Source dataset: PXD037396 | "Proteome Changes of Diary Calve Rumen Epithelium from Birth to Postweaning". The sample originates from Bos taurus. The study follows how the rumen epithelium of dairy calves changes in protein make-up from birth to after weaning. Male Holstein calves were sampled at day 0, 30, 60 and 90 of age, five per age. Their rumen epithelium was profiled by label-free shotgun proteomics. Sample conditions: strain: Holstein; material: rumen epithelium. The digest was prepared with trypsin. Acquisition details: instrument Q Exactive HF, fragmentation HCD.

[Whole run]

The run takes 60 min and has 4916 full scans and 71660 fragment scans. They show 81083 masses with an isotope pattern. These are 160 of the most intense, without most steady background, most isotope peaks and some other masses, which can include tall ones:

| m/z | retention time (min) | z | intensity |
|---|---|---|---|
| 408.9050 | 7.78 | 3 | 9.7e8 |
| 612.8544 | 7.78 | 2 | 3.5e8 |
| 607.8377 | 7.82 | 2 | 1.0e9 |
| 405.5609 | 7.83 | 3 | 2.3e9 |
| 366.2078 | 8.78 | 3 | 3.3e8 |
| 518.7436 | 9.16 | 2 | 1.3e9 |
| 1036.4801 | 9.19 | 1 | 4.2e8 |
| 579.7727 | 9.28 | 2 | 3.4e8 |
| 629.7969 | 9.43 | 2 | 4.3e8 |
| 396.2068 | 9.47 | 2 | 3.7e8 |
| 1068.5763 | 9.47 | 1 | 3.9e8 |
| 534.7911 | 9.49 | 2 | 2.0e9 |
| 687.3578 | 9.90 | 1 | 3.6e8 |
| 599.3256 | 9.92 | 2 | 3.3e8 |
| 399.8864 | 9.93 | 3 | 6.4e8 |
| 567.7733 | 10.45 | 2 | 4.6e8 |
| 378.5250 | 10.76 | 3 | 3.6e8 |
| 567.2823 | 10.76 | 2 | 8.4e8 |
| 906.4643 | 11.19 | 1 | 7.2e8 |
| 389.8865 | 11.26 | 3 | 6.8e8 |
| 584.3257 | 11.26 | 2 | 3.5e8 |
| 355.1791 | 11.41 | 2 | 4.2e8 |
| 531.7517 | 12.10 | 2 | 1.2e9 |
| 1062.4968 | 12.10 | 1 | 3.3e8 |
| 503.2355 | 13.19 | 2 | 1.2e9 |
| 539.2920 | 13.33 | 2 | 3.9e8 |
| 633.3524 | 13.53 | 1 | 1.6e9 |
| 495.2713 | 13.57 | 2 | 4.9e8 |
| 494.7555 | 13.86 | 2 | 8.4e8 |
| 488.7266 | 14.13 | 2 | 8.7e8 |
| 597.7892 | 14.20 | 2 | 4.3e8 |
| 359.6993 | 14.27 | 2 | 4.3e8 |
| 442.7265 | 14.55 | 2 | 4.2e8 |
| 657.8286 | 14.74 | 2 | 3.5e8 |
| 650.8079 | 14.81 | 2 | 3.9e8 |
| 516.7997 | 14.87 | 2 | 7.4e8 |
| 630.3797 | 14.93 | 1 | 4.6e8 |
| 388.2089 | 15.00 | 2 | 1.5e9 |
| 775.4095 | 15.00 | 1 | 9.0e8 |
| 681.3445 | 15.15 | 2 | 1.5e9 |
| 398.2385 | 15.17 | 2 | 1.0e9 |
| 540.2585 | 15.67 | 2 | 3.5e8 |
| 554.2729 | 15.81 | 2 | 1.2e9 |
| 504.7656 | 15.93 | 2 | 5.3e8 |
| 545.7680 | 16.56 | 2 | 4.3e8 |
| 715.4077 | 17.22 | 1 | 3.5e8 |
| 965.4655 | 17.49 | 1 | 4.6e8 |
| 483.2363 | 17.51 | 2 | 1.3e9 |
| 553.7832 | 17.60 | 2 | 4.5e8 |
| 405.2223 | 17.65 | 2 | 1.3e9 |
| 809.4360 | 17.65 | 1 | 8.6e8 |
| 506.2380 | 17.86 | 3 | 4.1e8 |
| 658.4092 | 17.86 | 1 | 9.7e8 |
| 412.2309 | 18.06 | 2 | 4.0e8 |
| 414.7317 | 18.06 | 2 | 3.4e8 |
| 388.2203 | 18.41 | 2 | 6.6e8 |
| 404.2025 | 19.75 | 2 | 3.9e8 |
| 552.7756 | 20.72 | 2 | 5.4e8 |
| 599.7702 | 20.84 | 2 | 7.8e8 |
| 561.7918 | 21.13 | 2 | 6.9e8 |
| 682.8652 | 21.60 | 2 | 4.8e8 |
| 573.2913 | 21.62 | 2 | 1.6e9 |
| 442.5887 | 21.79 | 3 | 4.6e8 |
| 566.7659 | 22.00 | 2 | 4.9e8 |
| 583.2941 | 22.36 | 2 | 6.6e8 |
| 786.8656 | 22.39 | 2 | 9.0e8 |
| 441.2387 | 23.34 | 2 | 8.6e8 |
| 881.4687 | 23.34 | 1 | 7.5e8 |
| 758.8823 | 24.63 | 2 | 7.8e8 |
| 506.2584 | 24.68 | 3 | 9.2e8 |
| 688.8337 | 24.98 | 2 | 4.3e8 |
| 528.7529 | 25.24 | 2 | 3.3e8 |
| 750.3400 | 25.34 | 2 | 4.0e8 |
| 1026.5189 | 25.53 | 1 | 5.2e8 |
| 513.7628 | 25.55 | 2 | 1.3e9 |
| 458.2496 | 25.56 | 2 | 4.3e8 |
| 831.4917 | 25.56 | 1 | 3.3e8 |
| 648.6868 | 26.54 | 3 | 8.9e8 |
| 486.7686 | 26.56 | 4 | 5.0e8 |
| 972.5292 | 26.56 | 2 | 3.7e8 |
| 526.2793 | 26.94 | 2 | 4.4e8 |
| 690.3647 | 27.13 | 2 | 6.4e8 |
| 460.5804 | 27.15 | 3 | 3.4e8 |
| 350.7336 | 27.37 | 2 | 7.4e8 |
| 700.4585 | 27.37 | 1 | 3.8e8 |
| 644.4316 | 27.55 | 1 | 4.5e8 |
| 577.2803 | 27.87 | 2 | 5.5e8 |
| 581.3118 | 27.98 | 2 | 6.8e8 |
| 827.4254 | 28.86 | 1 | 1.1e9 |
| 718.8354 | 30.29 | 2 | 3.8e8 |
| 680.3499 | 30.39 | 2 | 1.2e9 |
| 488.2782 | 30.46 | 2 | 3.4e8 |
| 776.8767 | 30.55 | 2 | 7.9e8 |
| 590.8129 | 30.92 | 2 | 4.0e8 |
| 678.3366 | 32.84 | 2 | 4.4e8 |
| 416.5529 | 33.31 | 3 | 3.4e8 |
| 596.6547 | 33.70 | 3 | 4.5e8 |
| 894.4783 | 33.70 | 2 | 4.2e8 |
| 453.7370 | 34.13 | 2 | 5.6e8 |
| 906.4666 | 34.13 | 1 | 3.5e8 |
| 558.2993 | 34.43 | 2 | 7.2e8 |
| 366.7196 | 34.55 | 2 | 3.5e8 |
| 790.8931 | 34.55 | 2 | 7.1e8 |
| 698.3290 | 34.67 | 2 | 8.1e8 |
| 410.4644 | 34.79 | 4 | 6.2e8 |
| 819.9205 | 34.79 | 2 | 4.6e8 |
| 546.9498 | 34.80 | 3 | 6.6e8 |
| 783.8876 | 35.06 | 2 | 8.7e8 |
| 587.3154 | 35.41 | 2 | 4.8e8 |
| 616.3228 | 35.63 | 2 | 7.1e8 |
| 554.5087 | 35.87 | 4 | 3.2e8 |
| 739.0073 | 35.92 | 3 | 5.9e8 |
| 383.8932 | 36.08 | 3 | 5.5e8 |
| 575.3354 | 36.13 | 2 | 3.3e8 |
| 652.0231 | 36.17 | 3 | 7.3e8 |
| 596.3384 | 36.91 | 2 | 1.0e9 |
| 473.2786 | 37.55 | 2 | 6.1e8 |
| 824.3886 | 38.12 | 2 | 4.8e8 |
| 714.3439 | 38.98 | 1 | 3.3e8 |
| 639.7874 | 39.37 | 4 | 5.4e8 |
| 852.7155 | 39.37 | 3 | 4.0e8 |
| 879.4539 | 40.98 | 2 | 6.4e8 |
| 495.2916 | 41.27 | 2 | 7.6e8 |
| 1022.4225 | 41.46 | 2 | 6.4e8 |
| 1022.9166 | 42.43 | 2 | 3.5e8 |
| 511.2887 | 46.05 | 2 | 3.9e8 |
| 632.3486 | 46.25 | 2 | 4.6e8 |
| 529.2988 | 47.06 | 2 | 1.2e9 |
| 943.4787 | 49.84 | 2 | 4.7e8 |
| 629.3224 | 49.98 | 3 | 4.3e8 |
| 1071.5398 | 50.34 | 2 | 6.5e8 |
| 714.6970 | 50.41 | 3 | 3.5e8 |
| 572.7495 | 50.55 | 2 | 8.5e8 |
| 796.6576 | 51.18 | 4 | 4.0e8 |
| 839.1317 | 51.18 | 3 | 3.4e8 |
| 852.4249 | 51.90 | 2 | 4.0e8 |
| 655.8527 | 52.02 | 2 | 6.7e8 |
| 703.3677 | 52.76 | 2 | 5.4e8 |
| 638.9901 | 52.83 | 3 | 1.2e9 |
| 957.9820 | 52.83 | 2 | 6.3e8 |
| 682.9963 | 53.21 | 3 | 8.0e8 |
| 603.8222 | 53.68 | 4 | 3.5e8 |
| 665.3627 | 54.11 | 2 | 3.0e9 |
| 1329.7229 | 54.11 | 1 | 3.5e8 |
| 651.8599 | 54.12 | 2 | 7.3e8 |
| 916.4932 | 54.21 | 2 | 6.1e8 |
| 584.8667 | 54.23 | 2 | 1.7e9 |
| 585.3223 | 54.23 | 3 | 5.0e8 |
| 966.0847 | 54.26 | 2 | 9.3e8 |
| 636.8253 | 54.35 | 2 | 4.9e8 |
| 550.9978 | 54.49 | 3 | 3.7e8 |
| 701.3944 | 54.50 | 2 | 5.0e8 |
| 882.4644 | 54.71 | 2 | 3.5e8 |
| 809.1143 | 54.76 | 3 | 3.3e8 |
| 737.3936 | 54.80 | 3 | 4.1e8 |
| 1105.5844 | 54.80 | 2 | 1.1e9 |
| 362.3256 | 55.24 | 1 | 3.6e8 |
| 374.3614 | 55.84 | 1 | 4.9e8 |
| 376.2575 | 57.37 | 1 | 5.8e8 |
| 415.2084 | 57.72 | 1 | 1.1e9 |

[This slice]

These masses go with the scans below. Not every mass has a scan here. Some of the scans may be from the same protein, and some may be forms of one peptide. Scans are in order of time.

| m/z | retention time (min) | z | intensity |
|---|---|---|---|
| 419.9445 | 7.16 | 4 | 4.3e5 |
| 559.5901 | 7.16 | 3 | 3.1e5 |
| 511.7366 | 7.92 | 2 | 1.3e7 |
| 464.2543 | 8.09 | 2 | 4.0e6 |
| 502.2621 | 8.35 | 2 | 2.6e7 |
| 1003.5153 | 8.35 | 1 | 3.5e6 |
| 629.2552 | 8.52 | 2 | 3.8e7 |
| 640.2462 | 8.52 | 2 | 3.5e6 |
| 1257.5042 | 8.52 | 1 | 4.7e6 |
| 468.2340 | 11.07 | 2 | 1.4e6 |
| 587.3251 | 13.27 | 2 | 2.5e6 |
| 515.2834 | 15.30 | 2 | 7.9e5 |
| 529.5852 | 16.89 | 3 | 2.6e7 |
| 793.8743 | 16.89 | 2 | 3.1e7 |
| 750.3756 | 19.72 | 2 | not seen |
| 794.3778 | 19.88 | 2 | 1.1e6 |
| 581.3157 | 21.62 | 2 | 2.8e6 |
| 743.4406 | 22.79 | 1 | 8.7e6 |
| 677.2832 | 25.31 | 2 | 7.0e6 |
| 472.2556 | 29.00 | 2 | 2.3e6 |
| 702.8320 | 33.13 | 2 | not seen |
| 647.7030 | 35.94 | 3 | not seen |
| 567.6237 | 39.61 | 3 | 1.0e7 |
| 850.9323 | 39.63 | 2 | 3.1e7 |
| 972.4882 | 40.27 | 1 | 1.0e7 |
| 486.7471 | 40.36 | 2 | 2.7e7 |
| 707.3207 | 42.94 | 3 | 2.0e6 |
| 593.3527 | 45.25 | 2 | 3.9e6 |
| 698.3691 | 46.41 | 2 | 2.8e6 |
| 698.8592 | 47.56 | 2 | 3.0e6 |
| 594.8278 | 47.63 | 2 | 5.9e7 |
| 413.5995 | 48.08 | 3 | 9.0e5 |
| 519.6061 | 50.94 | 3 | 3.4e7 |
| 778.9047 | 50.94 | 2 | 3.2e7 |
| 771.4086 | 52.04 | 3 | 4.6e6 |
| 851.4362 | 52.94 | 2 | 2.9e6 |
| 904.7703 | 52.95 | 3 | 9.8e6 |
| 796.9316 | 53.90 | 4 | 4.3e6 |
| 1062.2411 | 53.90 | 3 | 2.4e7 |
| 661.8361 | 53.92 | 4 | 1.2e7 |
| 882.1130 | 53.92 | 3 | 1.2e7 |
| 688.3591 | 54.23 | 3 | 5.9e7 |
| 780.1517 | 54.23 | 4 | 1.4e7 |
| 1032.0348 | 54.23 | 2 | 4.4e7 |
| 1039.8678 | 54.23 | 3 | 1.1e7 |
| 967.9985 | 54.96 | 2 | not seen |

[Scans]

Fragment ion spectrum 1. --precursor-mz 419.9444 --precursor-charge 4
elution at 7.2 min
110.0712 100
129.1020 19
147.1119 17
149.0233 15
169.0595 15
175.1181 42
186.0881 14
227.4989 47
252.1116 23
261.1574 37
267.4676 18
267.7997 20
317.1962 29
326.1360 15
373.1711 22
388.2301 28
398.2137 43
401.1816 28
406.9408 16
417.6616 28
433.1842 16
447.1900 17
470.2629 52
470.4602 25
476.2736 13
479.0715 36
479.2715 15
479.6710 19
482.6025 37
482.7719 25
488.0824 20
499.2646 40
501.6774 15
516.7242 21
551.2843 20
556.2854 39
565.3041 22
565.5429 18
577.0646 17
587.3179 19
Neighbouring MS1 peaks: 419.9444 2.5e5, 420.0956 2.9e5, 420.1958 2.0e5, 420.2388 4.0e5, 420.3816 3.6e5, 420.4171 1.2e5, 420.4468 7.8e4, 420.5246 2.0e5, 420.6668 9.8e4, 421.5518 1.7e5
Peptide matches:
#1 GQHEVHGM[+15.9949]ASASAHNK (90%)
Peak assignments:
110.0712 Imm-H
129.1020 y1-H2O
147.1119 y1
169.0595 b2-NH3
186.0881 b2
261.1574 y2
373.1711 b7 2+
398.2137 y3
516.7242 b10-H2O 2+
556.2854 y5

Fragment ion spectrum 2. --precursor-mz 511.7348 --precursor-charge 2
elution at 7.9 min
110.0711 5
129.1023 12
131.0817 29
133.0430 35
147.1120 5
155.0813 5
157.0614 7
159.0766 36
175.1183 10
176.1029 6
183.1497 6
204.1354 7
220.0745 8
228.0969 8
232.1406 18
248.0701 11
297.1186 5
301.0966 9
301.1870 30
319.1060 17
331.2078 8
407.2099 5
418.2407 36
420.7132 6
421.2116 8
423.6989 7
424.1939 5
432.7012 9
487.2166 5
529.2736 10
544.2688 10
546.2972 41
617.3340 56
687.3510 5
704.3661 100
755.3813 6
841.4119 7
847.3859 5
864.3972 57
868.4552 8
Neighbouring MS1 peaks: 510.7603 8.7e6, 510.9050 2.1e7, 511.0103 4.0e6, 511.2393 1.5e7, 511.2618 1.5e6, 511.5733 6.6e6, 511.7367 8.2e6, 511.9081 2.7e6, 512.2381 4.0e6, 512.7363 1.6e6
Peptide matches:
#1 SAC[+57.0215]SAQSVGR (99%)
Peak assignments:
131.0817 a2
133.0430 Imm-C(cam)
159.0766 b2
175.1183 y1
220.0745 internal C[+57.0215]S-CO
232.1406 y2
248.0701 internal C[+57.0215]S
301.0966 b3-H2O
319.1060 b3
331.2078 y3
418.2407 y4
423.6989 y8-H2O 2+
432.7012 y8 2+
529.2736 y5-NH3
546.2972 y5
617.3340 y6
704.3661 y7
864.3972 y8

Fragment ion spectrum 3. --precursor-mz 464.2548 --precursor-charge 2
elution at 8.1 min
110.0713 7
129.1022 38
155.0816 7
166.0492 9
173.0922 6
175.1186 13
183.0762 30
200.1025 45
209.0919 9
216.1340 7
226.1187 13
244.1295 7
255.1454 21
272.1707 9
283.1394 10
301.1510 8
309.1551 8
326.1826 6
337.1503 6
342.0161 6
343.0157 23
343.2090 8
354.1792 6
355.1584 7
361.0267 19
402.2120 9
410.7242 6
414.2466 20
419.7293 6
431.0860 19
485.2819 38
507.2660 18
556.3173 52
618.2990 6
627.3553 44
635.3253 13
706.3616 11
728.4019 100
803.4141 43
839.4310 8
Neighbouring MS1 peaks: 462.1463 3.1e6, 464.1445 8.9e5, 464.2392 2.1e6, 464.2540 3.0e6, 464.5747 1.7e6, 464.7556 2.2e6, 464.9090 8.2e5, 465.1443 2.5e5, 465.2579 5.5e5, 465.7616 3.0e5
Peptide matches: unidentified

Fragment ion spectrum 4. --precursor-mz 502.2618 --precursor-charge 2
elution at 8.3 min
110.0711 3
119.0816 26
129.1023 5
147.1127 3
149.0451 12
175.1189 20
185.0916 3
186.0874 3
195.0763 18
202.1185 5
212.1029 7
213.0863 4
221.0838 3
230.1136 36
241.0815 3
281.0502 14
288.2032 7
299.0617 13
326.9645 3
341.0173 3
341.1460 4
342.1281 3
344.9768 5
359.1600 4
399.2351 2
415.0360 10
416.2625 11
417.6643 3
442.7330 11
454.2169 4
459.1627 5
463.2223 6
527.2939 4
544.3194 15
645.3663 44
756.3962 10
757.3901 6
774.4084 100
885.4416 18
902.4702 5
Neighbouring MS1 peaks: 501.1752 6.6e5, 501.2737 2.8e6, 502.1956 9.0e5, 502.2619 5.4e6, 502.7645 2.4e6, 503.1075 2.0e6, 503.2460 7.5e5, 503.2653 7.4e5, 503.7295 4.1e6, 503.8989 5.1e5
Peptide matches:
#1 TQETQQIR (99%)
Peak assignments:
175.1189 y1
202.1185 a2
212.1029 b2-H2O
213.0863 b2-NH3
230.1136 b2
288.2032 y2
341.1460 b3-H2O
342.1281 b3-NH3
359.1600 b3
399.2351 y3-NH3
416.2625 y3
442.7330 y7-H2O 2+
527.2939 y4-NH3
544.3194 y4
645.3663 y5
756.3962 y6-H2O
757.3901 y6-NH3
774.4084 y6
885.4416 y7-NH3
902.4702 y7

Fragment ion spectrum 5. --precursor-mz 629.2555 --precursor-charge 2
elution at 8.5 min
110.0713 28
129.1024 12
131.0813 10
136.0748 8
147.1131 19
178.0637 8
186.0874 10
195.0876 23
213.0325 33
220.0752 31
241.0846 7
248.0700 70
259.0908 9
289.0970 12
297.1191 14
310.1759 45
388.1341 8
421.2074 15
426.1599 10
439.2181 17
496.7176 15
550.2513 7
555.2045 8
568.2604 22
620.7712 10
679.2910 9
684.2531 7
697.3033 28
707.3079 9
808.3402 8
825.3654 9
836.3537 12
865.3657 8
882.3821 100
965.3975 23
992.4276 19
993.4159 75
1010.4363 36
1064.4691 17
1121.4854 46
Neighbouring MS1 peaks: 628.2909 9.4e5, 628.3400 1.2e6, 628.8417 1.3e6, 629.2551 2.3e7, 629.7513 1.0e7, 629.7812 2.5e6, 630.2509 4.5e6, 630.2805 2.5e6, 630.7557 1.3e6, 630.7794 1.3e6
Peptide matches:
#1 SC[+57.0215]QGQEEEYK (99%)
Peak assignments:
129.1024 y1-H2O
136.0748 Imm-Y
147.1131 y1
186.0874 internal QG
220.0752 a2
248.0700 b2
259.0908 internal EE
289.0970 internal C[+57.0215]Q
310.1759 y2
388.1341 internal EEE
421.2074 y3-H2O
439.2181 y3
496.7176 y8-H2O 2+
550.2513 y4-H2O
568.2604 y4
679.2910 y5-H2O
697.3033 y5
808.3402 y6-NH3
825.3654 y6
882.3821 y7
992.4276 y8-H2O
993.4159 y8-NH3
1010.4363 y8

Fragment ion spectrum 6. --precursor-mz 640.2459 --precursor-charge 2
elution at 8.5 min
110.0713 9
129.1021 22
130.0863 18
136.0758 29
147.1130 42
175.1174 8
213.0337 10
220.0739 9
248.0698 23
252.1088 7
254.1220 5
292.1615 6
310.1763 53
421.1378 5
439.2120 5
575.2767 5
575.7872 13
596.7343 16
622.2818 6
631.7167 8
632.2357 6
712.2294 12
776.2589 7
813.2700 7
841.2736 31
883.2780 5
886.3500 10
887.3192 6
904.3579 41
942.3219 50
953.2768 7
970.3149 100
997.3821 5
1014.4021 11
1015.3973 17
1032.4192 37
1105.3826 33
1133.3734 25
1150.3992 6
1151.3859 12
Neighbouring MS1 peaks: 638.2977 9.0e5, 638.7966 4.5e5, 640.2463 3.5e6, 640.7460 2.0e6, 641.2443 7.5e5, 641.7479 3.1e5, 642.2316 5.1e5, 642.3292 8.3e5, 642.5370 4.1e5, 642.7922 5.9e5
Relative to scan 5, the neutral mass is about 21.98 Da heavier. The peaks in common include scan 5's b2, y1, y2 and y3. Moved by the same mass: scan 5's y7 to 904.3579, y8 to 1032.4192.
Peptide matches:
#1 SC[+57.0215]QGQEEEYK with a sodium ion in place of a proton (+21.982 Da) (unlocalised) (90%)
Peak assignments:
129.1021 y1-H2O
130.0863 y1-NH3
136.0758 Imm-Y
147.1130 y1
220.0739 a2
248.0698 b2
310.1763 y2
439.2120 y3
596.7343 y9 2+
712.2294 b6
841.2736 b7
886.3500 y7-H2O
904.3579 y7
942.3219 a8
953.2768 b8-NH3
970.3149 b8
1014.4021 y8-H2O
1015.3973 y8-NH3
1032.4192 y8
1105.3826 a9
1133.3734 b9

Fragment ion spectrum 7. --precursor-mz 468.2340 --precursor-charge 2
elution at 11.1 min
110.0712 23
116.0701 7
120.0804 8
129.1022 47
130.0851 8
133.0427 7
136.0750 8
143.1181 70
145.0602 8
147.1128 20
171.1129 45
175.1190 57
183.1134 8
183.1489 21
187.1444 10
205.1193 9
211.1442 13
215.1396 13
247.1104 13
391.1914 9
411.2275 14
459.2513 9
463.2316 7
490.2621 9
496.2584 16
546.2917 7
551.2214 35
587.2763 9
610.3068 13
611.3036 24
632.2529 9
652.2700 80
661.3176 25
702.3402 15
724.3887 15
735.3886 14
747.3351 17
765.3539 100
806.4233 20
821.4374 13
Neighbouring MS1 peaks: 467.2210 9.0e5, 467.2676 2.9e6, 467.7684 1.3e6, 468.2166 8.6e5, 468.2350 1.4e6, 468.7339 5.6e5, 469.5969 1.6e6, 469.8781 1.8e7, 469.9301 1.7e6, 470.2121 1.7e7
Peptide matches:
#1 AVLTC[+57.0215]SER (99%)
Peak assignments:
133.0427 Imm-C(cam)
143.1181 a2
171.1129 b2
175.1190 y1
187.1444 internal LT-CO
215.1396 internal LT
391.1914 y3
551.2214 y4
652.2700 y5
747.3351 y6-H2O
765.3539 y6

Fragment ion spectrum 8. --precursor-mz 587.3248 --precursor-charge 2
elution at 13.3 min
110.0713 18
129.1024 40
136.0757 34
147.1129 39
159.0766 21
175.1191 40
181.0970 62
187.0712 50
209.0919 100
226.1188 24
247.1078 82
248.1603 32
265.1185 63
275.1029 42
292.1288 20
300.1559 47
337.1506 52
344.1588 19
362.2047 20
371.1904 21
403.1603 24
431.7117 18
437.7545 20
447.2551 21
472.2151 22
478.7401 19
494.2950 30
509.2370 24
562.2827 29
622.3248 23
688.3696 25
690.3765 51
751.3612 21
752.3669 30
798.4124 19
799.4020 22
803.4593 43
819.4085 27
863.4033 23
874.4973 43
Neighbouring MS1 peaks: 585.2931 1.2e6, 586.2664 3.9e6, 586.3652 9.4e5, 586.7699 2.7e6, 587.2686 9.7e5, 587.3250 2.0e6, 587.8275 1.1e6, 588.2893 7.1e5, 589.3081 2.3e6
Peptide matches:
#1 GELALKDAQTK (99%)
Peak assignments:
129.1024 y1-H2O
147.1129 y1
159.0766 a2
187.0712 b2
248.1603 y2
300.1559 b3
371.1904 b4
437.7545 y8 2+
447.2551 y4
494.2950 y9 2+
562.2827 y5
690.3765 y6
803.4593 y7
874.4973 y8
Another precursor seems to contribute: EYQELM[+15.9949]NTK, 2+, precursor 586.27. Ions: y3 362.2047, y4 509.2370, y5 622.3248, y6 751.3612

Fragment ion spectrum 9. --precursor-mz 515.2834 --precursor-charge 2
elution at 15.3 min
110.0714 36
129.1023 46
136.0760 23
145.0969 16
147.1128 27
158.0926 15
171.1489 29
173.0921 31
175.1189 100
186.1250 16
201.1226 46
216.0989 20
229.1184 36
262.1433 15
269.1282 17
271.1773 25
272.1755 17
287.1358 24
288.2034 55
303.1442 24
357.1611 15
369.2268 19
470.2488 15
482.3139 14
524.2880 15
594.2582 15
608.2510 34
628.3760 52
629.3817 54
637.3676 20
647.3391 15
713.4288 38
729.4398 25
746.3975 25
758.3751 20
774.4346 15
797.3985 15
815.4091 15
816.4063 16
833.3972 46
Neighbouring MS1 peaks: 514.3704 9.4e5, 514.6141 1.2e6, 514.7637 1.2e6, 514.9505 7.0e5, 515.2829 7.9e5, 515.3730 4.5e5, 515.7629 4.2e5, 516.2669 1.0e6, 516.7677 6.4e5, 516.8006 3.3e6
Peptide matches: no reliable match

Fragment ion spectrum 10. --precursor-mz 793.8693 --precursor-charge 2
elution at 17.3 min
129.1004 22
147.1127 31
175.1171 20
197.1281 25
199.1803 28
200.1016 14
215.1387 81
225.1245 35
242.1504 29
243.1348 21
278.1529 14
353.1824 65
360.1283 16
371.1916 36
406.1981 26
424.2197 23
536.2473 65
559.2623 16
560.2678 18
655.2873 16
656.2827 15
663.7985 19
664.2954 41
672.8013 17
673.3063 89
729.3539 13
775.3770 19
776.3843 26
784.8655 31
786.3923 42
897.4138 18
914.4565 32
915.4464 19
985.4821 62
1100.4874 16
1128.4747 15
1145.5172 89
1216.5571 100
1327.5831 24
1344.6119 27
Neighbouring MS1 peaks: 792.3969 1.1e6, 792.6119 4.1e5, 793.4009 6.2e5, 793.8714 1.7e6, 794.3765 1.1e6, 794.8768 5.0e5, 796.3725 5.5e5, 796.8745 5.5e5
Peptide matches:
#1 ELQAC[+57.0215]AQLHGNSMK (99%)
Peak assignments:
129.1004 y1-H2O
147.1127 y1
200.1016 internal QA
215.1387 a2
225.1245 b2-H2O
242.1504 internal LQ
243.1348 b2
278.1529 y2
353.1824 b3-H2O
371.1916 b3
424.2197 b4-H2O
536.2473 y5
655.2873 b6-H2O
663.7985 y12-H2O 2+
664.2954 y12-NH3 2+
672.8013 y12 2+
673.3063 b6
729.3539 y13 2+
784.8655 p-H2O 2+
786.3923 y7
897.4138 b8-NH3
985.4821 y9
1128.4747 y10-NH3
1145.5172 y10
1216.5571 y11
1327.5831 y12-NH3
1344.6119 y12

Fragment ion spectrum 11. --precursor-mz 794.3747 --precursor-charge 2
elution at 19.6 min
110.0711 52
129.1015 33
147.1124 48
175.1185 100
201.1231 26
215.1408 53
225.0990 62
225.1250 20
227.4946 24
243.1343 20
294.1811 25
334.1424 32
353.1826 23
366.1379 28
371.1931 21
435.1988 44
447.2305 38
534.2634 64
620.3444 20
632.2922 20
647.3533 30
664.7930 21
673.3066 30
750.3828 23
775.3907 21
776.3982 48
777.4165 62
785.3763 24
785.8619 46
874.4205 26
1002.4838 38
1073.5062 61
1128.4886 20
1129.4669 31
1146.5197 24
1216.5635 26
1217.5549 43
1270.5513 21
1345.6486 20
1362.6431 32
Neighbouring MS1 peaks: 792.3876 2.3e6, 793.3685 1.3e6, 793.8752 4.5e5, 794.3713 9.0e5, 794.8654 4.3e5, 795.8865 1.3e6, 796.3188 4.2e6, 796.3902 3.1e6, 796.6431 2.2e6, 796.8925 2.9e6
Peptide matches:
#1 ELQAC[+57.0215]AQLHGNSMK via the M+1 peak (35%)
#2 ELQAC[+57.0215]AQ[+0.9840]LHGNSMK (10%)
#3 other (55%)
Either deamidation, or the instrument picked a heavier isotope.
Peak assignments (best match):
110.0711 Imm-H
129.1015 y1-H2O
147.1124 y1
215.1408 a2
225.1250 b2-H2O
243.1343 b2
353.1826 b3-H2O
371.1931 b3
673.3066 b6
785.3763 p-NH3 2+
1128.4886 y10-NH3
1216.5635 y11

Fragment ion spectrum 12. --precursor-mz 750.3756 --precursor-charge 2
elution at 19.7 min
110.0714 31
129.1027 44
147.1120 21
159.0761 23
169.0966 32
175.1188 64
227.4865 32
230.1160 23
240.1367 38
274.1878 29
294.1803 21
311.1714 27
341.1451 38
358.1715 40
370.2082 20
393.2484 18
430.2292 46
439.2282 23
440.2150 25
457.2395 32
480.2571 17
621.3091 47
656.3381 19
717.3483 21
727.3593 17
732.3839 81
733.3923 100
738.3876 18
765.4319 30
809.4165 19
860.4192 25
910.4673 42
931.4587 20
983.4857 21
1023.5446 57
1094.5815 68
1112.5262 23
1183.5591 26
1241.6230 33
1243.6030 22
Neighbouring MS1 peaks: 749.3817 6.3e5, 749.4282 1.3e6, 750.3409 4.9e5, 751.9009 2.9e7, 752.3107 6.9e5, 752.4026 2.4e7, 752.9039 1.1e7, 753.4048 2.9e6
Peptide matches:
#1 TSKAEAEMLYQTK (90%)
Peak assignments:
129.1027 y1-H2O
147.1120 y1
370.2082 b4-H2O
656.3381 y11 2+
717.3483 b7
983.4857 y8
1112.5262 y9
1183.5591 y10

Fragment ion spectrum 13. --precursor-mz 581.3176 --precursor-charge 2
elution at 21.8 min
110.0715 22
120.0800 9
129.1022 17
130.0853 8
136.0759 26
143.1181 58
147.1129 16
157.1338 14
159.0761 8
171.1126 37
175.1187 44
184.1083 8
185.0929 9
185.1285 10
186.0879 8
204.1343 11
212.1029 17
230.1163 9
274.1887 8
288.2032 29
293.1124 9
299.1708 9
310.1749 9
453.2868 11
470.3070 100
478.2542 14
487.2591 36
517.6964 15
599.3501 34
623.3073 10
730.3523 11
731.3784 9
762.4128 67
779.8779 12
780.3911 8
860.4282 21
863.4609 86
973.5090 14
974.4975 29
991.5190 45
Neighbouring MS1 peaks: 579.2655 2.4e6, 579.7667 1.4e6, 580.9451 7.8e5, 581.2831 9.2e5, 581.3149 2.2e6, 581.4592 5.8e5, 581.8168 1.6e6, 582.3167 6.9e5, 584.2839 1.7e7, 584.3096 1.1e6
Peptide matches:
#1 AVQTYEPVVR (99%)
Peak assignments:
136.0759 Imm-Y
143.1181 a2
171.1126 b2
175.1187 y1
274.1887 y2
293.1124 internal YE
299.1708 b3
470.3070 y4
487.2591 y8-H2O 2+
599.3501 y5
762.4128 y6
863.4609 y7
973.5090 y8-H2O
974.4975 y8-NH3
991.5190 y8

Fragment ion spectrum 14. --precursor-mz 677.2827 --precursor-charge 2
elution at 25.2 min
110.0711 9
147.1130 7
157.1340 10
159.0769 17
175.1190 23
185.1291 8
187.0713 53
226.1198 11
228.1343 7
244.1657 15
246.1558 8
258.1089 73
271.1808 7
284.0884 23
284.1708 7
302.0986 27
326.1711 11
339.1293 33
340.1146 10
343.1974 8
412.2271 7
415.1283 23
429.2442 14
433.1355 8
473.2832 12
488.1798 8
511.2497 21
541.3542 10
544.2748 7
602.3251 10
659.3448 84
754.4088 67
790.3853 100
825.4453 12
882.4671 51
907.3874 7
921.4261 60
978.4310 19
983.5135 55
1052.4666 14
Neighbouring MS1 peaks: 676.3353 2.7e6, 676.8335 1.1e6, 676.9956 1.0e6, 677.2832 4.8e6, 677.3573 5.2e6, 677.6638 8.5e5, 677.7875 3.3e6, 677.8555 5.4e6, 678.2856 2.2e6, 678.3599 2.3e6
Peptide matches:
#1 EGDMMMGEQVAR (99%)
Peak assignments:
159.0769 a2
175.1190 y1
187.0713 b2
228.1343 internal QV
246.1558 y2
284.0884 b3-H2O
302.0986 b3
415.1283 b4-H2O
433.1355 b4
473.2832 y4
602.3251 y5
659.3448 y6
790.3853 y7
921.4261 y8
1052.4666 y9
Another precursor seems to contribute: GEALTGAPLDNAPK, 2+, precursor 677.36. Ions: y1 147.1130, y2 244.1657, b3 258.1089, y4 429.2442, y5 544.2748, y7 754.4088, y8 825.4453, y9 882.4671, y10 983.5135

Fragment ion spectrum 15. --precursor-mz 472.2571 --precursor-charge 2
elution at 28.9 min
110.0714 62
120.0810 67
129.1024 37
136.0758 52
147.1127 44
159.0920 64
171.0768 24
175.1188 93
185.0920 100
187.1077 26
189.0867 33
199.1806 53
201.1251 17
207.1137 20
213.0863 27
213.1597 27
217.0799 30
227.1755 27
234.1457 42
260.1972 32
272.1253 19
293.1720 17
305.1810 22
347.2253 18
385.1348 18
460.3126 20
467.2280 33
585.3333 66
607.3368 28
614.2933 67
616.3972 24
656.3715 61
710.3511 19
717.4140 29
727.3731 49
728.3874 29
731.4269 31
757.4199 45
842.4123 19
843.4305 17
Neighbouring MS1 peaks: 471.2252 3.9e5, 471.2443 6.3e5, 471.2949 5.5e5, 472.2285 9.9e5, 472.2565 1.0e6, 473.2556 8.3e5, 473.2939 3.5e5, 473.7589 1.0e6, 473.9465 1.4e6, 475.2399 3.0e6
Peptide matches:
#1 [+26.0157]-DADGVLLSK (85%)
#2 other (15%)
Peak assignments:
129.1024 y1-H2O
147.1127 y1
185.0920 a2
213.0863 b2
234.1457 y2
272.1253 internal DGV
347.2253 y3
385.1348 b4
460.3126 y4
616.3972 y6
731.4269 y7

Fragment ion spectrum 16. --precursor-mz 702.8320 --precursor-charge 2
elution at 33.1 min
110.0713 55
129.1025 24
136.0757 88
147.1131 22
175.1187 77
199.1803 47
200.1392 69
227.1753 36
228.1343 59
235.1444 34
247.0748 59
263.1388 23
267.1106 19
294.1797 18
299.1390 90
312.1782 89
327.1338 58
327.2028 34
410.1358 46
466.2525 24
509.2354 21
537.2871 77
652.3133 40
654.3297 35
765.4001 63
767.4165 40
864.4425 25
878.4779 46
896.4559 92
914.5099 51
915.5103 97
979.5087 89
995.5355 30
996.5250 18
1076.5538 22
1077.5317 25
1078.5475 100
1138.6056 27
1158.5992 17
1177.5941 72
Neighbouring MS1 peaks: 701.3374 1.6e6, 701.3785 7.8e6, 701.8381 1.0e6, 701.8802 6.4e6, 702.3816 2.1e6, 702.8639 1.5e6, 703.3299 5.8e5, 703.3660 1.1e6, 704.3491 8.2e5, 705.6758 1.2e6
Peptide matches:
#1 MDYVEINIDHR (99%)
Peak assignments:
110.0713 Imm-H
136.0757 Imm-Y
175.1187 y1
247.0748 b2
312.1782 y2
410.1358 b3
654.3297 y5
767.4165 y6
896.4559 y7
995.5355 y8
1158.5992 y9

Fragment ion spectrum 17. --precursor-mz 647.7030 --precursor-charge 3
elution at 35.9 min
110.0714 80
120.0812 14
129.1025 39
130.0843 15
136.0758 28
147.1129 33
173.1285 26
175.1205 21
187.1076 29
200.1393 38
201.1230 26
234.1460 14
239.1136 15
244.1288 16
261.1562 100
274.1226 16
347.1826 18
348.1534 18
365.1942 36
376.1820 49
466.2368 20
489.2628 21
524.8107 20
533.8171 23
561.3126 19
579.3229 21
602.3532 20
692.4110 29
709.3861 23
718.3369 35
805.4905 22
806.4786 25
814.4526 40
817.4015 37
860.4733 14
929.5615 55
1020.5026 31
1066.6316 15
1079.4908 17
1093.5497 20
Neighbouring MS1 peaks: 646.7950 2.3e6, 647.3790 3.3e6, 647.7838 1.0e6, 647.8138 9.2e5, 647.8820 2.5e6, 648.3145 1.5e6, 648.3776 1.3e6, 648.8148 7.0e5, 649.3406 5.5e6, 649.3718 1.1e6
Peptide matches:
#1 SLLPIVVEHVTSHTRPR (90%)
Peak assignments:
110.0714 Imm-H
173.1285 a2
175.1205 y1
201.1230 b2
709.3861 y12 2+
814.4526 y14 2+

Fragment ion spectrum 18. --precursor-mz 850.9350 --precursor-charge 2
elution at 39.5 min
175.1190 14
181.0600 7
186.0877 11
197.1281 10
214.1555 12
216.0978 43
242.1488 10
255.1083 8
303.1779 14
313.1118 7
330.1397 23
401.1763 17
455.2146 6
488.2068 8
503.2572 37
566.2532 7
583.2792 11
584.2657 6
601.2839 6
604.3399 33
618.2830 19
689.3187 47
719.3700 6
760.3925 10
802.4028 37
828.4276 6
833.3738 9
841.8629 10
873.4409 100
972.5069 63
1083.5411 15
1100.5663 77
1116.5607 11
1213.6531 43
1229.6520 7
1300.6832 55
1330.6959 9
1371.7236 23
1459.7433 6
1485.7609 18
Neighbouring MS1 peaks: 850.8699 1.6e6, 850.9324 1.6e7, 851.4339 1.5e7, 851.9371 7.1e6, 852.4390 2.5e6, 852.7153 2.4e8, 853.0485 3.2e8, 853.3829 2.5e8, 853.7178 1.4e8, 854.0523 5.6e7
Peptide matches:
#1 SQNASLQVAIADAEQR (99%)
Peak assignments:
175.1190 y1
186.0877 internal NA
216.0978 b2
303.1779 y2
313.1118 b3-NH3
330.1397 b3
401.1763 b4
488.2068 b5
503.2572 y4
583.2792 b6-H2O
584.2657 b6-NH3
618.2830 y5
689.3187 y6
802.4028 y7
828.4276 b8
873.4409 y8
972.5069 y9
1083.5411 y10-NH3
1100.5663 y10
1213.6531 y11
1300.6832 y12
1371.7236 y13
1485.7609 y14
Another precursor seems to contribute: QLETIDQLHLEYAK, 2+, precursor 850.95. Ions: b2 242.1488, y6 760.3925, y9 1116.5607, y10 1229.6520, y11 1330.6959, y12 1459.7433

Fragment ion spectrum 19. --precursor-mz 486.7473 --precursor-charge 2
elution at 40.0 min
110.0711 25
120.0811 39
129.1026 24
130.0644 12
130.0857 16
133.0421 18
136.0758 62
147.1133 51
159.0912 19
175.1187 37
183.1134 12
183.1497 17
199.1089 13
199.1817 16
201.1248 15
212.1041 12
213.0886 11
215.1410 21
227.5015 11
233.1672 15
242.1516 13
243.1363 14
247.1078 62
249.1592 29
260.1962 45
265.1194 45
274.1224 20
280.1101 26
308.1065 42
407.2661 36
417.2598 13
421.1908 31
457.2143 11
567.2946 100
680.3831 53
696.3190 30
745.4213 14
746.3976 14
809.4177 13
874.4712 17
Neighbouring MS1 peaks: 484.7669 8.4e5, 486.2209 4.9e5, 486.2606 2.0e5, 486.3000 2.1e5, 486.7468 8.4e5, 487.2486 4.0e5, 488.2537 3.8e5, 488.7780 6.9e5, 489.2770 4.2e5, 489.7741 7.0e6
Peptide matches:
#1 EYIC[+57.0215]FLK (99%)
Peak assignments:
120.0811 Imm-F
129.1026 y1-H2O
130.0857 y1-NH3
133.0421 Imm-C(cam)
136.0758 Imm-Y
147.1133 y1
260.1962 y2
265.1194 a2
274.1224 internal IC[+57.0215]
280.1101 internal C[+57.0215]F-CO
308.1065 internal C[+57.0215]F
407.2661 y3
421.1908 internal IC[+57.0215]F
567.2946 y4
680.3831 y5

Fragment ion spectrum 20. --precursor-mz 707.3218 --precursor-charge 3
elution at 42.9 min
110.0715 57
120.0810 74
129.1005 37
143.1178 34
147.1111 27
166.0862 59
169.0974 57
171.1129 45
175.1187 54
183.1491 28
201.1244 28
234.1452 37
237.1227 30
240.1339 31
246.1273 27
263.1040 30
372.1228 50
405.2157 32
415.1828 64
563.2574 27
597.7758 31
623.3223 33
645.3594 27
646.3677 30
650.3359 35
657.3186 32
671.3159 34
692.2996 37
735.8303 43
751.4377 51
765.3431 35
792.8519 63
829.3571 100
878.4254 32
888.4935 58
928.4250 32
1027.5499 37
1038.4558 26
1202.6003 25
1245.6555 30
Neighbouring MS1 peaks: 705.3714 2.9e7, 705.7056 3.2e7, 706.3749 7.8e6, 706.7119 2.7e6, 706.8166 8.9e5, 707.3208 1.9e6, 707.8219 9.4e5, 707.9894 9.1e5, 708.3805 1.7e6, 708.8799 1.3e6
Peptide matches:
#1 IQYHEHVTEGFENMPAAF (90%)
Peak assignments:
110.0715 Imm-H
120.0810 Imm-F
166.0862 y1
237.1227 y2
240.1339 internal PAA
405.2157 b3
597.7758 b10 2+
671.3159 b5
735.8303 b12 2+
792.8519 b13 2+

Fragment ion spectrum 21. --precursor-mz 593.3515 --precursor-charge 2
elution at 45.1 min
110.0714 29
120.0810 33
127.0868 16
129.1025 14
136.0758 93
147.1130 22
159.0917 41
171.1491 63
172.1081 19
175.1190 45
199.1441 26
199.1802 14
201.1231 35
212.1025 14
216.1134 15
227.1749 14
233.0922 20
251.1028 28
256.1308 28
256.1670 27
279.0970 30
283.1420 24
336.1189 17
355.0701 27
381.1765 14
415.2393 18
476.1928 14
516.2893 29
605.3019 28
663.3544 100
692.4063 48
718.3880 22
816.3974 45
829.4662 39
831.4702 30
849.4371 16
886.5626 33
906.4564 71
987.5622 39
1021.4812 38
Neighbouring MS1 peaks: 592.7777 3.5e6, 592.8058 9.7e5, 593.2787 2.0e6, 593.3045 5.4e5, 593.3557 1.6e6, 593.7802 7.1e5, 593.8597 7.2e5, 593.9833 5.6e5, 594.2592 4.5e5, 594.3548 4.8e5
Peptide matches:
#1 VVGVLLGSWQK (99%)
Peak assignments:
129.1025 y1-H2O
147.1130 y1
159.0917 Imm-W
171.1491 a2
199.1441 b2
256.1670 b3
605.3019 y5
718.3880 y6
831.4702 y7
987.5622 y9
Another precursor seems to contribute: YDGWFNNLR, 2+, precursor 592.78. Ions: y1 175.1190, b2 279.0970, b3 336.1189, y4 516.2893, y5 663.3544, y6 849.4371, y7 906.4564, y8 1021.4812

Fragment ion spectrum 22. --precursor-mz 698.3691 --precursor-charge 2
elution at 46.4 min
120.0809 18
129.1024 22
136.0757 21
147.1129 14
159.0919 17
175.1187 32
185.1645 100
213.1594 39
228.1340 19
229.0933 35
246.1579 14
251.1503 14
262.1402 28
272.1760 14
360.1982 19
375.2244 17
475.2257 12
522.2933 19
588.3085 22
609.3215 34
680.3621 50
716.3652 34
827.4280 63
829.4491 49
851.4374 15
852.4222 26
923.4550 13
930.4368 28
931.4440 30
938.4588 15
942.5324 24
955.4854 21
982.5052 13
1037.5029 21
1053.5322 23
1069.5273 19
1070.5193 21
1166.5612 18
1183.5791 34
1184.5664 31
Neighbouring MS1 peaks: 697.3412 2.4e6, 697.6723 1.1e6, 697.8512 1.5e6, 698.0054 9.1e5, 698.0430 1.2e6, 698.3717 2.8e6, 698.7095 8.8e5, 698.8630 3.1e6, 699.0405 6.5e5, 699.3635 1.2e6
Peptide matches:
#1 VLNNQFASFIDK (99%)
Peak assignments:
120.0809 Imm-F
129.1024 y1-H2O
147.1129 y1
185.1645 a2
213.1594 b2
228.1340 internal LN
229.0933 internal NN
262.1402 y2
375.2244 y3
522.2933 y4
609.3215 y5
680.3621 y6
716.3652 b6
827.4280 y7
938.4588 y8-NH3
955.4854 y8
1069.5273 y9
1166.5612 y10-NH3
1183.5791 y10
Another precursor seems to contribute: IHTATVDNANLLLQIDNAR, 3+, precursor 698.04. Ions: y1 175.1187, y2 246.1579, b2 251.1503, y3 360.1982, y4 475.2257, y5 588.3085, y7 829.4491, b8 852.4222, b9 923.4550, y8 942.5324, b10 1037.5029

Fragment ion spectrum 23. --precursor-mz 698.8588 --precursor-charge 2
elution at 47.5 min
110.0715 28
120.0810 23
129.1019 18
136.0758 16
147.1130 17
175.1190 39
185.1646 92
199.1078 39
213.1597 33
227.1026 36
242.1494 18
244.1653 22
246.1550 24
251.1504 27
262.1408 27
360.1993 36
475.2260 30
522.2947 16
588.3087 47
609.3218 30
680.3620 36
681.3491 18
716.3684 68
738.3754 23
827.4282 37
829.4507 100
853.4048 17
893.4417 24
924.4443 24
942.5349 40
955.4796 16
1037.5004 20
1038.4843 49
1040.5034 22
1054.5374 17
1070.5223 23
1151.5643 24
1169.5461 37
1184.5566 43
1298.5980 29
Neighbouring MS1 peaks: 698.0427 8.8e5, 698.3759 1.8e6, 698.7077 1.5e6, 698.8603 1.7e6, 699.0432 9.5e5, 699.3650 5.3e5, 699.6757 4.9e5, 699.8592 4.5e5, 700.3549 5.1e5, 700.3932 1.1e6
Compared with scan 22, the neutral mass is about 0.98 Da heavier. The peaks in common include that scan's b2, y1, y2, y4, y5, y6, y7 and y8. Shifted by that mass: that scan's y9 to 1070.5223, y10 to 1184.5566.
Peptide matches:
#1 VLNN[+0.9840]QFASFIDK (90%)
#2 VLN[+0.9840]NQFASFIDK (10%)
Localization is not certain.
Peak assignments (best match):
120.0810 Imm-F
129.1019 y1-H2O
147.1130 y1
185.1646 a2
213.1597 b2
262.1408 y2
522.2947 y4
609.3218 y5
680.3620 y6
827.4282 y7
955.4796 y8
1070.5223 y9
1184.5566 y10

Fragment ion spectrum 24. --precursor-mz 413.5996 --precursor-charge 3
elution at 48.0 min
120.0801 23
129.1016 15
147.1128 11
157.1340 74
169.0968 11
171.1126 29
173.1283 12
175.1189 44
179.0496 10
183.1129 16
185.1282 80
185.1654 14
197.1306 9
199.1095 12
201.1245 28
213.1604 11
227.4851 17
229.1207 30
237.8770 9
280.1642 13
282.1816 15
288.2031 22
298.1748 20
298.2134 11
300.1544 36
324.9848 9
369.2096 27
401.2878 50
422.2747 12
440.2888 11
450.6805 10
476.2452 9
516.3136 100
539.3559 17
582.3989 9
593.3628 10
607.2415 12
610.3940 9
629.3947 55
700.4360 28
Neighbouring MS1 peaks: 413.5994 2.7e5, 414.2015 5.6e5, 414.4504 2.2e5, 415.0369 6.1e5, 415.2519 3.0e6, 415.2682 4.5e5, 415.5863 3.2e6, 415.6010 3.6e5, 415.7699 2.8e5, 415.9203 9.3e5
Peptide matches:
#1 KLPTVALDLLR (99%)
Peak assignments:
175.1189 y1
280.1642 internal PTV-H2O
288.2031 y2
298.1748 internal PTV
300.1544 internal ALD
401.2878 y3
422.2747 b4-H2O
440.2888 b4
516.3136 y4
539.3559 b5
582.3989 a6
593.3628 b6-NH3
610.3940 b6
629.3947 y5
700.4360 y6

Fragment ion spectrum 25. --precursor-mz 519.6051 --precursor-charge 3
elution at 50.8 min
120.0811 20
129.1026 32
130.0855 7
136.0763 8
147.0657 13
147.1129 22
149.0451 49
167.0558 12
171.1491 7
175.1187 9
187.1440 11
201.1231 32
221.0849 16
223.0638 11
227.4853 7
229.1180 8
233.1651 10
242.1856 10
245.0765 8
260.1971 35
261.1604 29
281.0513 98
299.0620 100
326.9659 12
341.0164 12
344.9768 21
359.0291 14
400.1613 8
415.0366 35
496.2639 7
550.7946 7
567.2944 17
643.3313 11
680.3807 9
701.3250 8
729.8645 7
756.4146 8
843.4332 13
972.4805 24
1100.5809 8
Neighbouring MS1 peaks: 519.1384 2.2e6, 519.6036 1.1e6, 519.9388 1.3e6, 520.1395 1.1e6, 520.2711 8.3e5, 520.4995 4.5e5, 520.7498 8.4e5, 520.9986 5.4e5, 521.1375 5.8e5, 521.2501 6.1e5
Compared with scan 19, the neutral mass is about 584.31 Da heavier. The peaks in common include scan 19's y1, y2, y4 and y5.
Peptide matches:
#1 VEDLKEYIC[+57.0215]FLK (99%)
Peak assignments:
120.0811 Imm-F
129.1026 y1-H2O
130.0855 y1-NH3
136.0763 Imm-Y
147.1129 y1
201.1231 a2
229.1180 b2
242.1856 y2-H2O
260.1971 y2
550.7946 y8 2+
567.2944 y4
680.3807 y5
972.4805 y7
1100.5809 y8

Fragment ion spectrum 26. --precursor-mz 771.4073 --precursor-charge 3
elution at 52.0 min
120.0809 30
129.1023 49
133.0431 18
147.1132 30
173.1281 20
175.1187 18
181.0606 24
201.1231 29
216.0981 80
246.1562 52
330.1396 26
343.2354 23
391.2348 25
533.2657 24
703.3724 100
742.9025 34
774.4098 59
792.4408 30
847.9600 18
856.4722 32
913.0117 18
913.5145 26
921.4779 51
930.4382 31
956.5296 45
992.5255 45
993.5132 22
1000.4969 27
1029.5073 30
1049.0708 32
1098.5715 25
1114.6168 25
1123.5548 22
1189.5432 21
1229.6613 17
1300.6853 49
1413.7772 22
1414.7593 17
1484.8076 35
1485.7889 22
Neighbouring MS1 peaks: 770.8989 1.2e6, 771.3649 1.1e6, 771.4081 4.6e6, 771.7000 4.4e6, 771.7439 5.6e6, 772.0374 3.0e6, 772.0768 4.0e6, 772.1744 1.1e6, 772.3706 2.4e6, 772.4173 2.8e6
Against scan 18, the neutral mass is about 611.34 Da heavier. The peaks in common include scan 18's b2 and b3. Shifted by that mass: scan 18's y4 to 1114.6168 (y10 here), y6 to 1300.6853 (y12 here), y7 to 1413.7772 (y13 here), y8 to 1484.8076 (y14 here).
Peptide matches:
#1 SQNASLQVAIADAEQRGELALK (99%)
Peak assignments:
129.1023 y1-H2O
147.1132 y1
216.0981 b2
330.1396 b3
742.9025 y14 2+
792.4408 y15 2+
847.9600 y16-NH3 2+
856.4722 y16 2+
913.0117 y17 2+
913.5145 y17 2+ 13C
956.5296 y18 2+
1049.0708 y20 2+
1114.6168 y10
1229.6613 y11
1300.6853 y12
1413.7772 y13
1484.8076 y14

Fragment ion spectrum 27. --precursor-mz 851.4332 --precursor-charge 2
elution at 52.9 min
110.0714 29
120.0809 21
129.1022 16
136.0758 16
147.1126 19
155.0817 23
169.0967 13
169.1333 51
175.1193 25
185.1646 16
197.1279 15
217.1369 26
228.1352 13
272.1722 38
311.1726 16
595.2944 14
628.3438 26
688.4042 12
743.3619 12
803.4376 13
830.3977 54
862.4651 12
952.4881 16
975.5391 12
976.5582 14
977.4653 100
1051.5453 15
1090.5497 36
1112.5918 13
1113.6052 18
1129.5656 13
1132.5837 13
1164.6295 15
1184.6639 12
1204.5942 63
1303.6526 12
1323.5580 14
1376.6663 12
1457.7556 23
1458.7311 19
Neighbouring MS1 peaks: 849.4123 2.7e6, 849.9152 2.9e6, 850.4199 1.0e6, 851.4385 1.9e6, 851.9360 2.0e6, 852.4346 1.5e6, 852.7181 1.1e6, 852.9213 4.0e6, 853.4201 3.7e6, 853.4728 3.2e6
Peptide matches:
#1 LMGPVNLFSDENIPR (99%)
Peak assignments:
120.0809 Imm-F
155.0817 internal GP
169.1333 internal PV-CO
175.1193 y1
197.1279 internal PV
217.1369 a2
228.1352 internal NL
272.1722 y2
311.1726 internal PVN
595.2944 b6-NH3
628.3438 y5
743.3619 y6
830.3977 y7
977.4653 y8
1090.5497 y9
1204.5942 y10
1303.6526 y11
1457.7556 y13

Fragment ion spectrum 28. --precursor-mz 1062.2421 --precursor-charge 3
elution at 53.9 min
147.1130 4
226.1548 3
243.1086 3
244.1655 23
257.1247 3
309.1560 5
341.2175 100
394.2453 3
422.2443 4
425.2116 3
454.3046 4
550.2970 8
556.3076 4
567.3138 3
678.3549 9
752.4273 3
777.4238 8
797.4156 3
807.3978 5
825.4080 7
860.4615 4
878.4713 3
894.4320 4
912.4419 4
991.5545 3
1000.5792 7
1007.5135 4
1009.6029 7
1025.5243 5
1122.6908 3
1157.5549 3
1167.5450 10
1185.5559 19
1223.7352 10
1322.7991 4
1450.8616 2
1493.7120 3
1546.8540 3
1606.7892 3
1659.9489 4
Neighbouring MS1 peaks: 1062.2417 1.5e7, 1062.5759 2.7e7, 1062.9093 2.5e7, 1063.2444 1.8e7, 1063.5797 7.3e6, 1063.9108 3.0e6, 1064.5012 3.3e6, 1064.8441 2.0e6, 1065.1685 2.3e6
Peptide matches:
#1 LGEGSGGPGLSLC[+57.0215]PPGGIQQVTINQSLLIPPK (90%)
Peak assignments:
147.1130 y1
226.1548 y2-H2O
243.1086 internal NQ
244.1655 y2
257.1247 internal QQ
309.1560 internal PPGG
341.2175 y3
454.3046 y4
550.2970 internal PPGGIQ
797.4156 a10
807.3978 b10-H2O
825.4080 b10
894.4320 b11-H2O
912.4419 b11
1000.5792 y19 2+
1007.5135 b12-H2O
1009.6029 y9
1025.5243 b12
1122.6908 y10
1157.5549 a13
1167.5450 b13-H2O
1185.5559 b13
1223.7352 y11
1322.7991 y12
1450.8616 y13
1493.7120 b17
1606.7892 b18

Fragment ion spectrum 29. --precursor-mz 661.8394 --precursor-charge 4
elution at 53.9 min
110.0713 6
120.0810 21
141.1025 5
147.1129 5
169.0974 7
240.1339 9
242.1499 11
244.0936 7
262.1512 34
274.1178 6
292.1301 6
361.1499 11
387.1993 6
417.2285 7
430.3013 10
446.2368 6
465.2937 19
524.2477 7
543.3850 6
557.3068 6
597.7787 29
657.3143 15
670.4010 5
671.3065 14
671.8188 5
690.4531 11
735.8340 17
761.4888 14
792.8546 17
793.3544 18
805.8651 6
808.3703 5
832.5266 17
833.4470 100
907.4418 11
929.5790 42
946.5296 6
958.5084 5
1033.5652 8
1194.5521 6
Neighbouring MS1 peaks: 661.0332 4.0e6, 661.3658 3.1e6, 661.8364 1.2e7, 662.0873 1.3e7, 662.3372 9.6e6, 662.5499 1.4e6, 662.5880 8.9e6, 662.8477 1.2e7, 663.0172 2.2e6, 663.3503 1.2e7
Against scan 20, the neutral mass is about 524.38 Da heavier. Shared peaks include scan 20's b5, b10 2+, b12 2+ and b13 2+.
Peptide matches:
#1 IQYHEHVTEGFENMPAAFIGLLK (99%)
Peak assignments:
110.0713 Imm-H
120.0810 Imm-F
141.1025 internal PA-CO
147.1129 y1
169.0974 internal PA
240.1339 internal PAA
242.1499 b2
244.0936 internal EN
292.1301 internal QY
387.1993 b3-H2O
430.3013 y4
465.2937 y9 2+
543.3850 y5
557.3068 internal PAAFIG
597.7787 b10 2+
671.3065 b5
690.4531 y6
735.8340 b12 2+
761.4888 y7
792.8546 b13 2+
793.3544 b13 2+ 13C
808.3703 b6
832.5266 y8
907.4418 b7
929.5790 y9
1194.5521 b10

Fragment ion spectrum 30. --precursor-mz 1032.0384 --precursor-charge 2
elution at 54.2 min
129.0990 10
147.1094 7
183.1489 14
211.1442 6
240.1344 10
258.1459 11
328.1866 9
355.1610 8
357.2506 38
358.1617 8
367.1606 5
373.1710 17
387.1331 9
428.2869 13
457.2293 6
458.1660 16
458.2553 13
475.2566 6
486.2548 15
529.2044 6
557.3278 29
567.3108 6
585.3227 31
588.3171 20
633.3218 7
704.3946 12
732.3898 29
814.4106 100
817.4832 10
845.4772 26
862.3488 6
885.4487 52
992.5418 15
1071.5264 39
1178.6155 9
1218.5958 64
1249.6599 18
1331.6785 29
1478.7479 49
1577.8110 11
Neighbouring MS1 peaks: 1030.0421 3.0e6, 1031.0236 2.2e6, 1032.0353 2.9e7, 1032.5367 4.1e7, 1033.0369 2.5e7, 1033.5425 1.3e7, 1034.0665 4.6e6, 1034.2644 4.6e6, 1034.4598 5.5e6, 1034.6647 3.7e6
Peptide matches:
#1 KEDLVFIFWAPEC[+57.0215]APLK (99%)
Peak assignments:
183.1489 internal PL-CO
211.1442 internal PL
240.1344 b2-H2O
258.1459 b2
328.1866 internal DLV
355.1610 b3-H2O
357.2506 y3
358.1617 internal EDL
373.1710 b3
387.1331 internal PEC[+57.0215]
428.2869 y4
457.2293 internal EDLV
458.1660 internal APEC[+57.0215]
475.2566 internal DLVF
486.2548 b4
557.3278 a5
567.3108 b5-H2O
585.3227 b5
588.3171 y5
704.3946 a6
732.3898 b6
814.4106 y7
817.4832 a7
845.4772 b7
885.4487 y8
992.5418 b8
1071.5264 y9
1178.6155 b9
1218.5958 y10
1249.6599 b10
1331.6785 y11
1478.7479 y12
1577.8110 y13

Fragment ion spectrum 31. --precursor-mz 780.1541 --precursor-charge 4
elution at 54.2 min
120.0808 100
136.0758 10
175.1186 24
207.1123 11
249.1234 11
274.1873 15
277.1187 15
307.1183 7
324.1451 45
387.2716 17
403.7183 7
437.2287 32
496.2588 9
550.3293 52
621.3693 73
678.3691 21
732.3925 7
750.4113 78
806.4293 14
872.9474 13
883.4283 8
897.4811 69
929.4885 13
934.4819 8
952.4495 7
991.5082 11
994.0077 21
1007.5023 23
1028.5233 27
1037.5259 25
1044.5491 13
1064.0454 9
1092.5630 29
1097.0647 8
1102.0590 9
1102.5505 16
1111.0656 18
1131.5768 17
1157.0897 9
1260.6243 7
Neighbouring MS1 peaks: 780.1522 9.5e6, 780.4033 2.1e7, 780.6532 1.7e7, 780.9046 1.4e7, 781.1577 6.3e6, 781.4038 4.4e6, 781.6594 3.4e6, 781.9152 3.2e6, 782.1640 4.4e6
Peptide matches:
#1 WHLLQQQGLSDRPQGLESFFEAYLVR (99%)
Peak assignments:
120.0808 Imm-F
136.0758 Imm-Y
175.1186 y1
249.1234 internal FE-CO
274.1873 y2
277.1187 internal FE
324.1451 b2
387.2716 y3
403.7183 b6 2+
437.2287 b3
496.2588 b8 2+
550.3293 y4
621.3693 y5
678.3691 b5
750.4113 y6
806.4293 b6
872.9474 b15 2+
897.4811 y7
929.4885 b16 2+
934.4819 b7
991.5082 b8
994.0077 b17 2+
1007.5023 y17 2+
1028.5233 b18-H2O 2+
1037.5259 b18 2+
1044.5491 y8
1064.0454 y18 2+
1092.5630 y19 2+
1102.0590 b19-H2O 2+
1102.5505 b19-NH3 2+
1111.0656 b19 2+
1131.5768 y9
1260.6243 y10

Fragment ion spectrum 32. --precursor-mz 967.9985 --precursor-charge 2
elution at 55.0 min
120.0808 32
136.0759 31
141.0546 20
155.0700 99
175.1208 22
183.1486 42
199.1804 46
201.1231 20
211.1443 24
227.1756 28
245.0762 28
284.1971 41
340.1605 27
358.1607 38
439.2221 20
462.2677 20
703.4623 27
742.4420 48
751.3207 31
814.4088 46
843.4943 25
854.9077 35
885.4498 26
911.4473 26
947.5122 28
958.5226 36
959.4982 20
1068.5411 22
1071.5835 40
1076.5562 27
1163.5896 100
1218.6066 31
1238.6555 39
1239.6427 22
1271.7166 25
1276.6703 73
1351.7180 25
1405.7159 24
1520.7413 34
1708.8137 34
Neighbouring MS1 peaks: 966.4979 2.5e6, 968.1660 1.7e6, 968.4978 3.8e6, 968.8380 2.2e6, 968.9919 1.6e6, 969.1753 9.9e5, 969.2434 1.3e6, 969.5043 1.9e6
Peptide matches:
#1 EDLVFIFWAPEC[+57.0215]APLK (90%)
Peak assignments:
120.0808 Imm-F
245.0762 b2
358.1607 b3
439.2221 b4-H2O
814.4088 y7
885.4498 y8
1218.6066 b10

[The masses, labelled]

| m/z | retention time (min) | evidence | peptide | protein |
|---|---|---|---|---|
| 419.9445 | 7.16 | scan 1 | GQHEVHGM[+15.9949]ASASAHNK | SDF2L1 |
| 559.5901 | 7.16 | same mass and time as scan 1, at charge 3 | GQHEVHGM[+15.9949]ASASAHNK | SDF2L1 |
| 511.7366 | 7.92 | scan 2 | SAC[+57.0215]SAQSVGR | KRT78 (or a close relative) |
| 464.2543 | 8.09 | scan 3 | no label | - |
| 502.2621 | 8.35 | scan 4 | TQETQQIR | KRT78 (or a close relative) |
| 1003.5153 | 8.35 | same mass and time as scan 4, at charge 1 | TQETQQIR | KRT78 (or a close relative) |
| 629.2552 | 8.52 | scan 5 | SC[+57.0215]QGQEEEYK | KRT78 (or a close relative) |
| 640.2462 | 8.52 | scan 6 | SC[+57.0215]QGQEEEYK + a sodium ion in place of a proton (+21.982 Da) (site open) | KRT78 (or a close relative) |
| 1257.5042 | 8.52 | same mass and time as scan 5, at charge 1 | SC[+57.0215]QGQEEEYK | KRT78 (or a close relative) |
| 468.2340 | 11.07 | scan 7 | AVLTC[+57.0215]SER | F11R |
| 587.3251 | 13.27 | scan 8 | GELALKDAQTK | KRT78 (or a close relative) |
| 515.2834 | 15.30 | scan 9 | no label | - |
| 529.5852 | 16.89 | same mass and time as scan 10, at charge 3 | ELQAC[+57.0215]AQLHGNSMK | KRT78 (or a close relative) |
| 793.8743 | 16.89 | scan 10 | ELQAC[+57.0215]AQLHGNSMK | KRT78 (or a close relative) |
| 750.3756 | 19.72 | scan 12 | TSKAEAEMLYQTK | KRT78 (or a close relative) |
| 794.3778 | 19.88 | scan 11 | ELQAC[+57.0215]AQLHGNSMK via the M+1 peak (only a guess) | KRT78 (or a close relative), if the peptide is right |
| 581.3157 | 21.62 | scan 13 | AVQTYEPVVR | F11R |
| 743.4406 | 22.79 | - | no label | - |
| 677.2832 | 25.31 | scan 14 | EGDMMMGEQVAR | PTGR1 |
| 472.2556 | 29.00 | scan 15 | [+26.0157]-DADGVLLSK | KRT78 (or a close relative) |
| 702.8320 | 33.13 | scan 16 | MDYVEINIDHR | HDLBP |
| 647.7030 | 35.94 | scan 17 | SLLPIVVEHVTSHTRPR | MYBBP1A |
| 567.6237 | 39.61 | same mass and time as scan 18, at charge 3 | SQNASLQVAIADAEQR | KRT78 (or a close relative) |
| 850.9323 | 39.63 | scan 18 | SQNASLQVAIADAEQR | KRT78 (or a close relative) |
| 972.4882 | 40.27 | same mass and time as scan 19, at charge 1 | EYIC[+57.0215]FLK | KRT78 (or a close relative) |
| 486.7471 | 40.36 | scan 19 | EYIC[+57.0215]FLK | KRT78 (or a close relative) |
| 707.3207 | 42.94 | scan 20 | IQYHEHVTEGFENMPAAF | PTGR1 |
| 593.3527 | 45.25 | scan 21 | VVGVLLGSWQK | PSMD7 |
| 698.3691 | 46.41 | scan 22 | VLNNQFASFIDK | KRT78 (or a close relative) |
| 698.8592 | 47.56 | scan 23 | VLNN[+0.9840]QFASFIDK (site uncertain) | KRT78 (or a close relative) |
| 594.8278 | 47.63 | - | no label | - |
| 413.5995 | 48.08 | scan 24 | KLPTVALDLLR | MYBBP1A |
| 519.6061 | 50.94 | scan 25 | VEDLKEYIC[+57.0215]FLK | KRT78 (or a close relative) |
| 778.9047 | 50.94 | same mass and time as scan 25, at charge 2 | VEDLKEYIC[+57.0215]FLK | KRT78 (or a close relative) |
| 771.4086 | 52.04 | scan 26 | SQNASLQVAIADAEQRGELALK | KRT78 (or a close relative) |
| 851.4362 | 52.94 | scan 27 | LMGPVNLFSDENIPR | MYBBP1A |
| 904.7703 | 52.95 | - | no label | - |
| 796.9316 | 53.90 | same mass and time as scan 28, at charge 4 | LGEGSGGPGLSLC[+57.0215]PPGGIQQVTINQSLLIPPK | KRT78 (or a close relative) |
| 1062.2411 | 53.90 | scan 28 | LGEGSGGPGLSLC[+57.0215]PPGGIQQVTINQSLLIPPK | KRT78 (or a close relative) |
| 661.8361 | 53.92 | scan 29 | IQYHEHVTEGFENMPAAFIGLLK | PTGR1 |
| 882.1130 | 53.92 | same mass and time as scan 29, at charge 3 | IQYHEHVTEGFENMPAAFIGLLK | PTGR1 |
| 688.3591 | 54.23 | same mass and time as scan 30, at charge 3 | KEDLVFIFWAPEC[+57.0215]APLK | CFL1 |
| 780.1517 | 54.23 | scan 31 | WHLLQQQGLSDRPQGLESFFEAYLVR | KRT78 (or a close relative) |
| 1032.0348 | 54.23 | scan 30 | KEDLVFIFWAPEC[+57.0215]APLK | CFL1 |
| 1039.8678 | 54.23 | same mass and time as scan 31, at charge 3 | WHLLQQQGLSDRPQGLESFFEAYLVR | KRT78 (or a close relative) |
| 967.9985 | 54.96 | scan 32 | EDLVFIFWAPEC[+57.0215]APLK | CFL1 |

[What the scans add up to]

- Scans 2, 4, 5, 6, 8, 10, 12, 15, 18, 19, 22, 23, 25, 26, 28 and 31: 14 peptides of Keratin, type II cytoskeletal 78 (KRT78, A6QNX5). These scans cover residues 16-25, 60-91, 103-122, 137-162, 183-192, 215-223, 230-241, 289-301, 304-317 and 342-368 of its 528 residues. Scan 11 may belong here too.
- Scans 7 and 13: 2 peptides of Junctional adhesion molecule A (F11R, Q9XT56). These scans cover residues 29-38 and 148-155 of its 298 residues.
- Scans 14, 20 and 29: 3 peptides of Prostaglandin reductase 1 (PTGR1, Q3SZJ4). These scans cover residues 59-70 and 296-318 of its 329 residues.
- Scans 17, 24 and 27: 3 peptides of MYB binding protein 1a (MYBBP1A, E1BKX3). These scans cover residues 236-250, 267-277 and 1022-1038 of its 1353 residues.
- Scans 30 and 32: 2 peptides of Cofilin-1 (CFL1, Q5E9F7). These scans cover residues 96-112 of its 166 residues.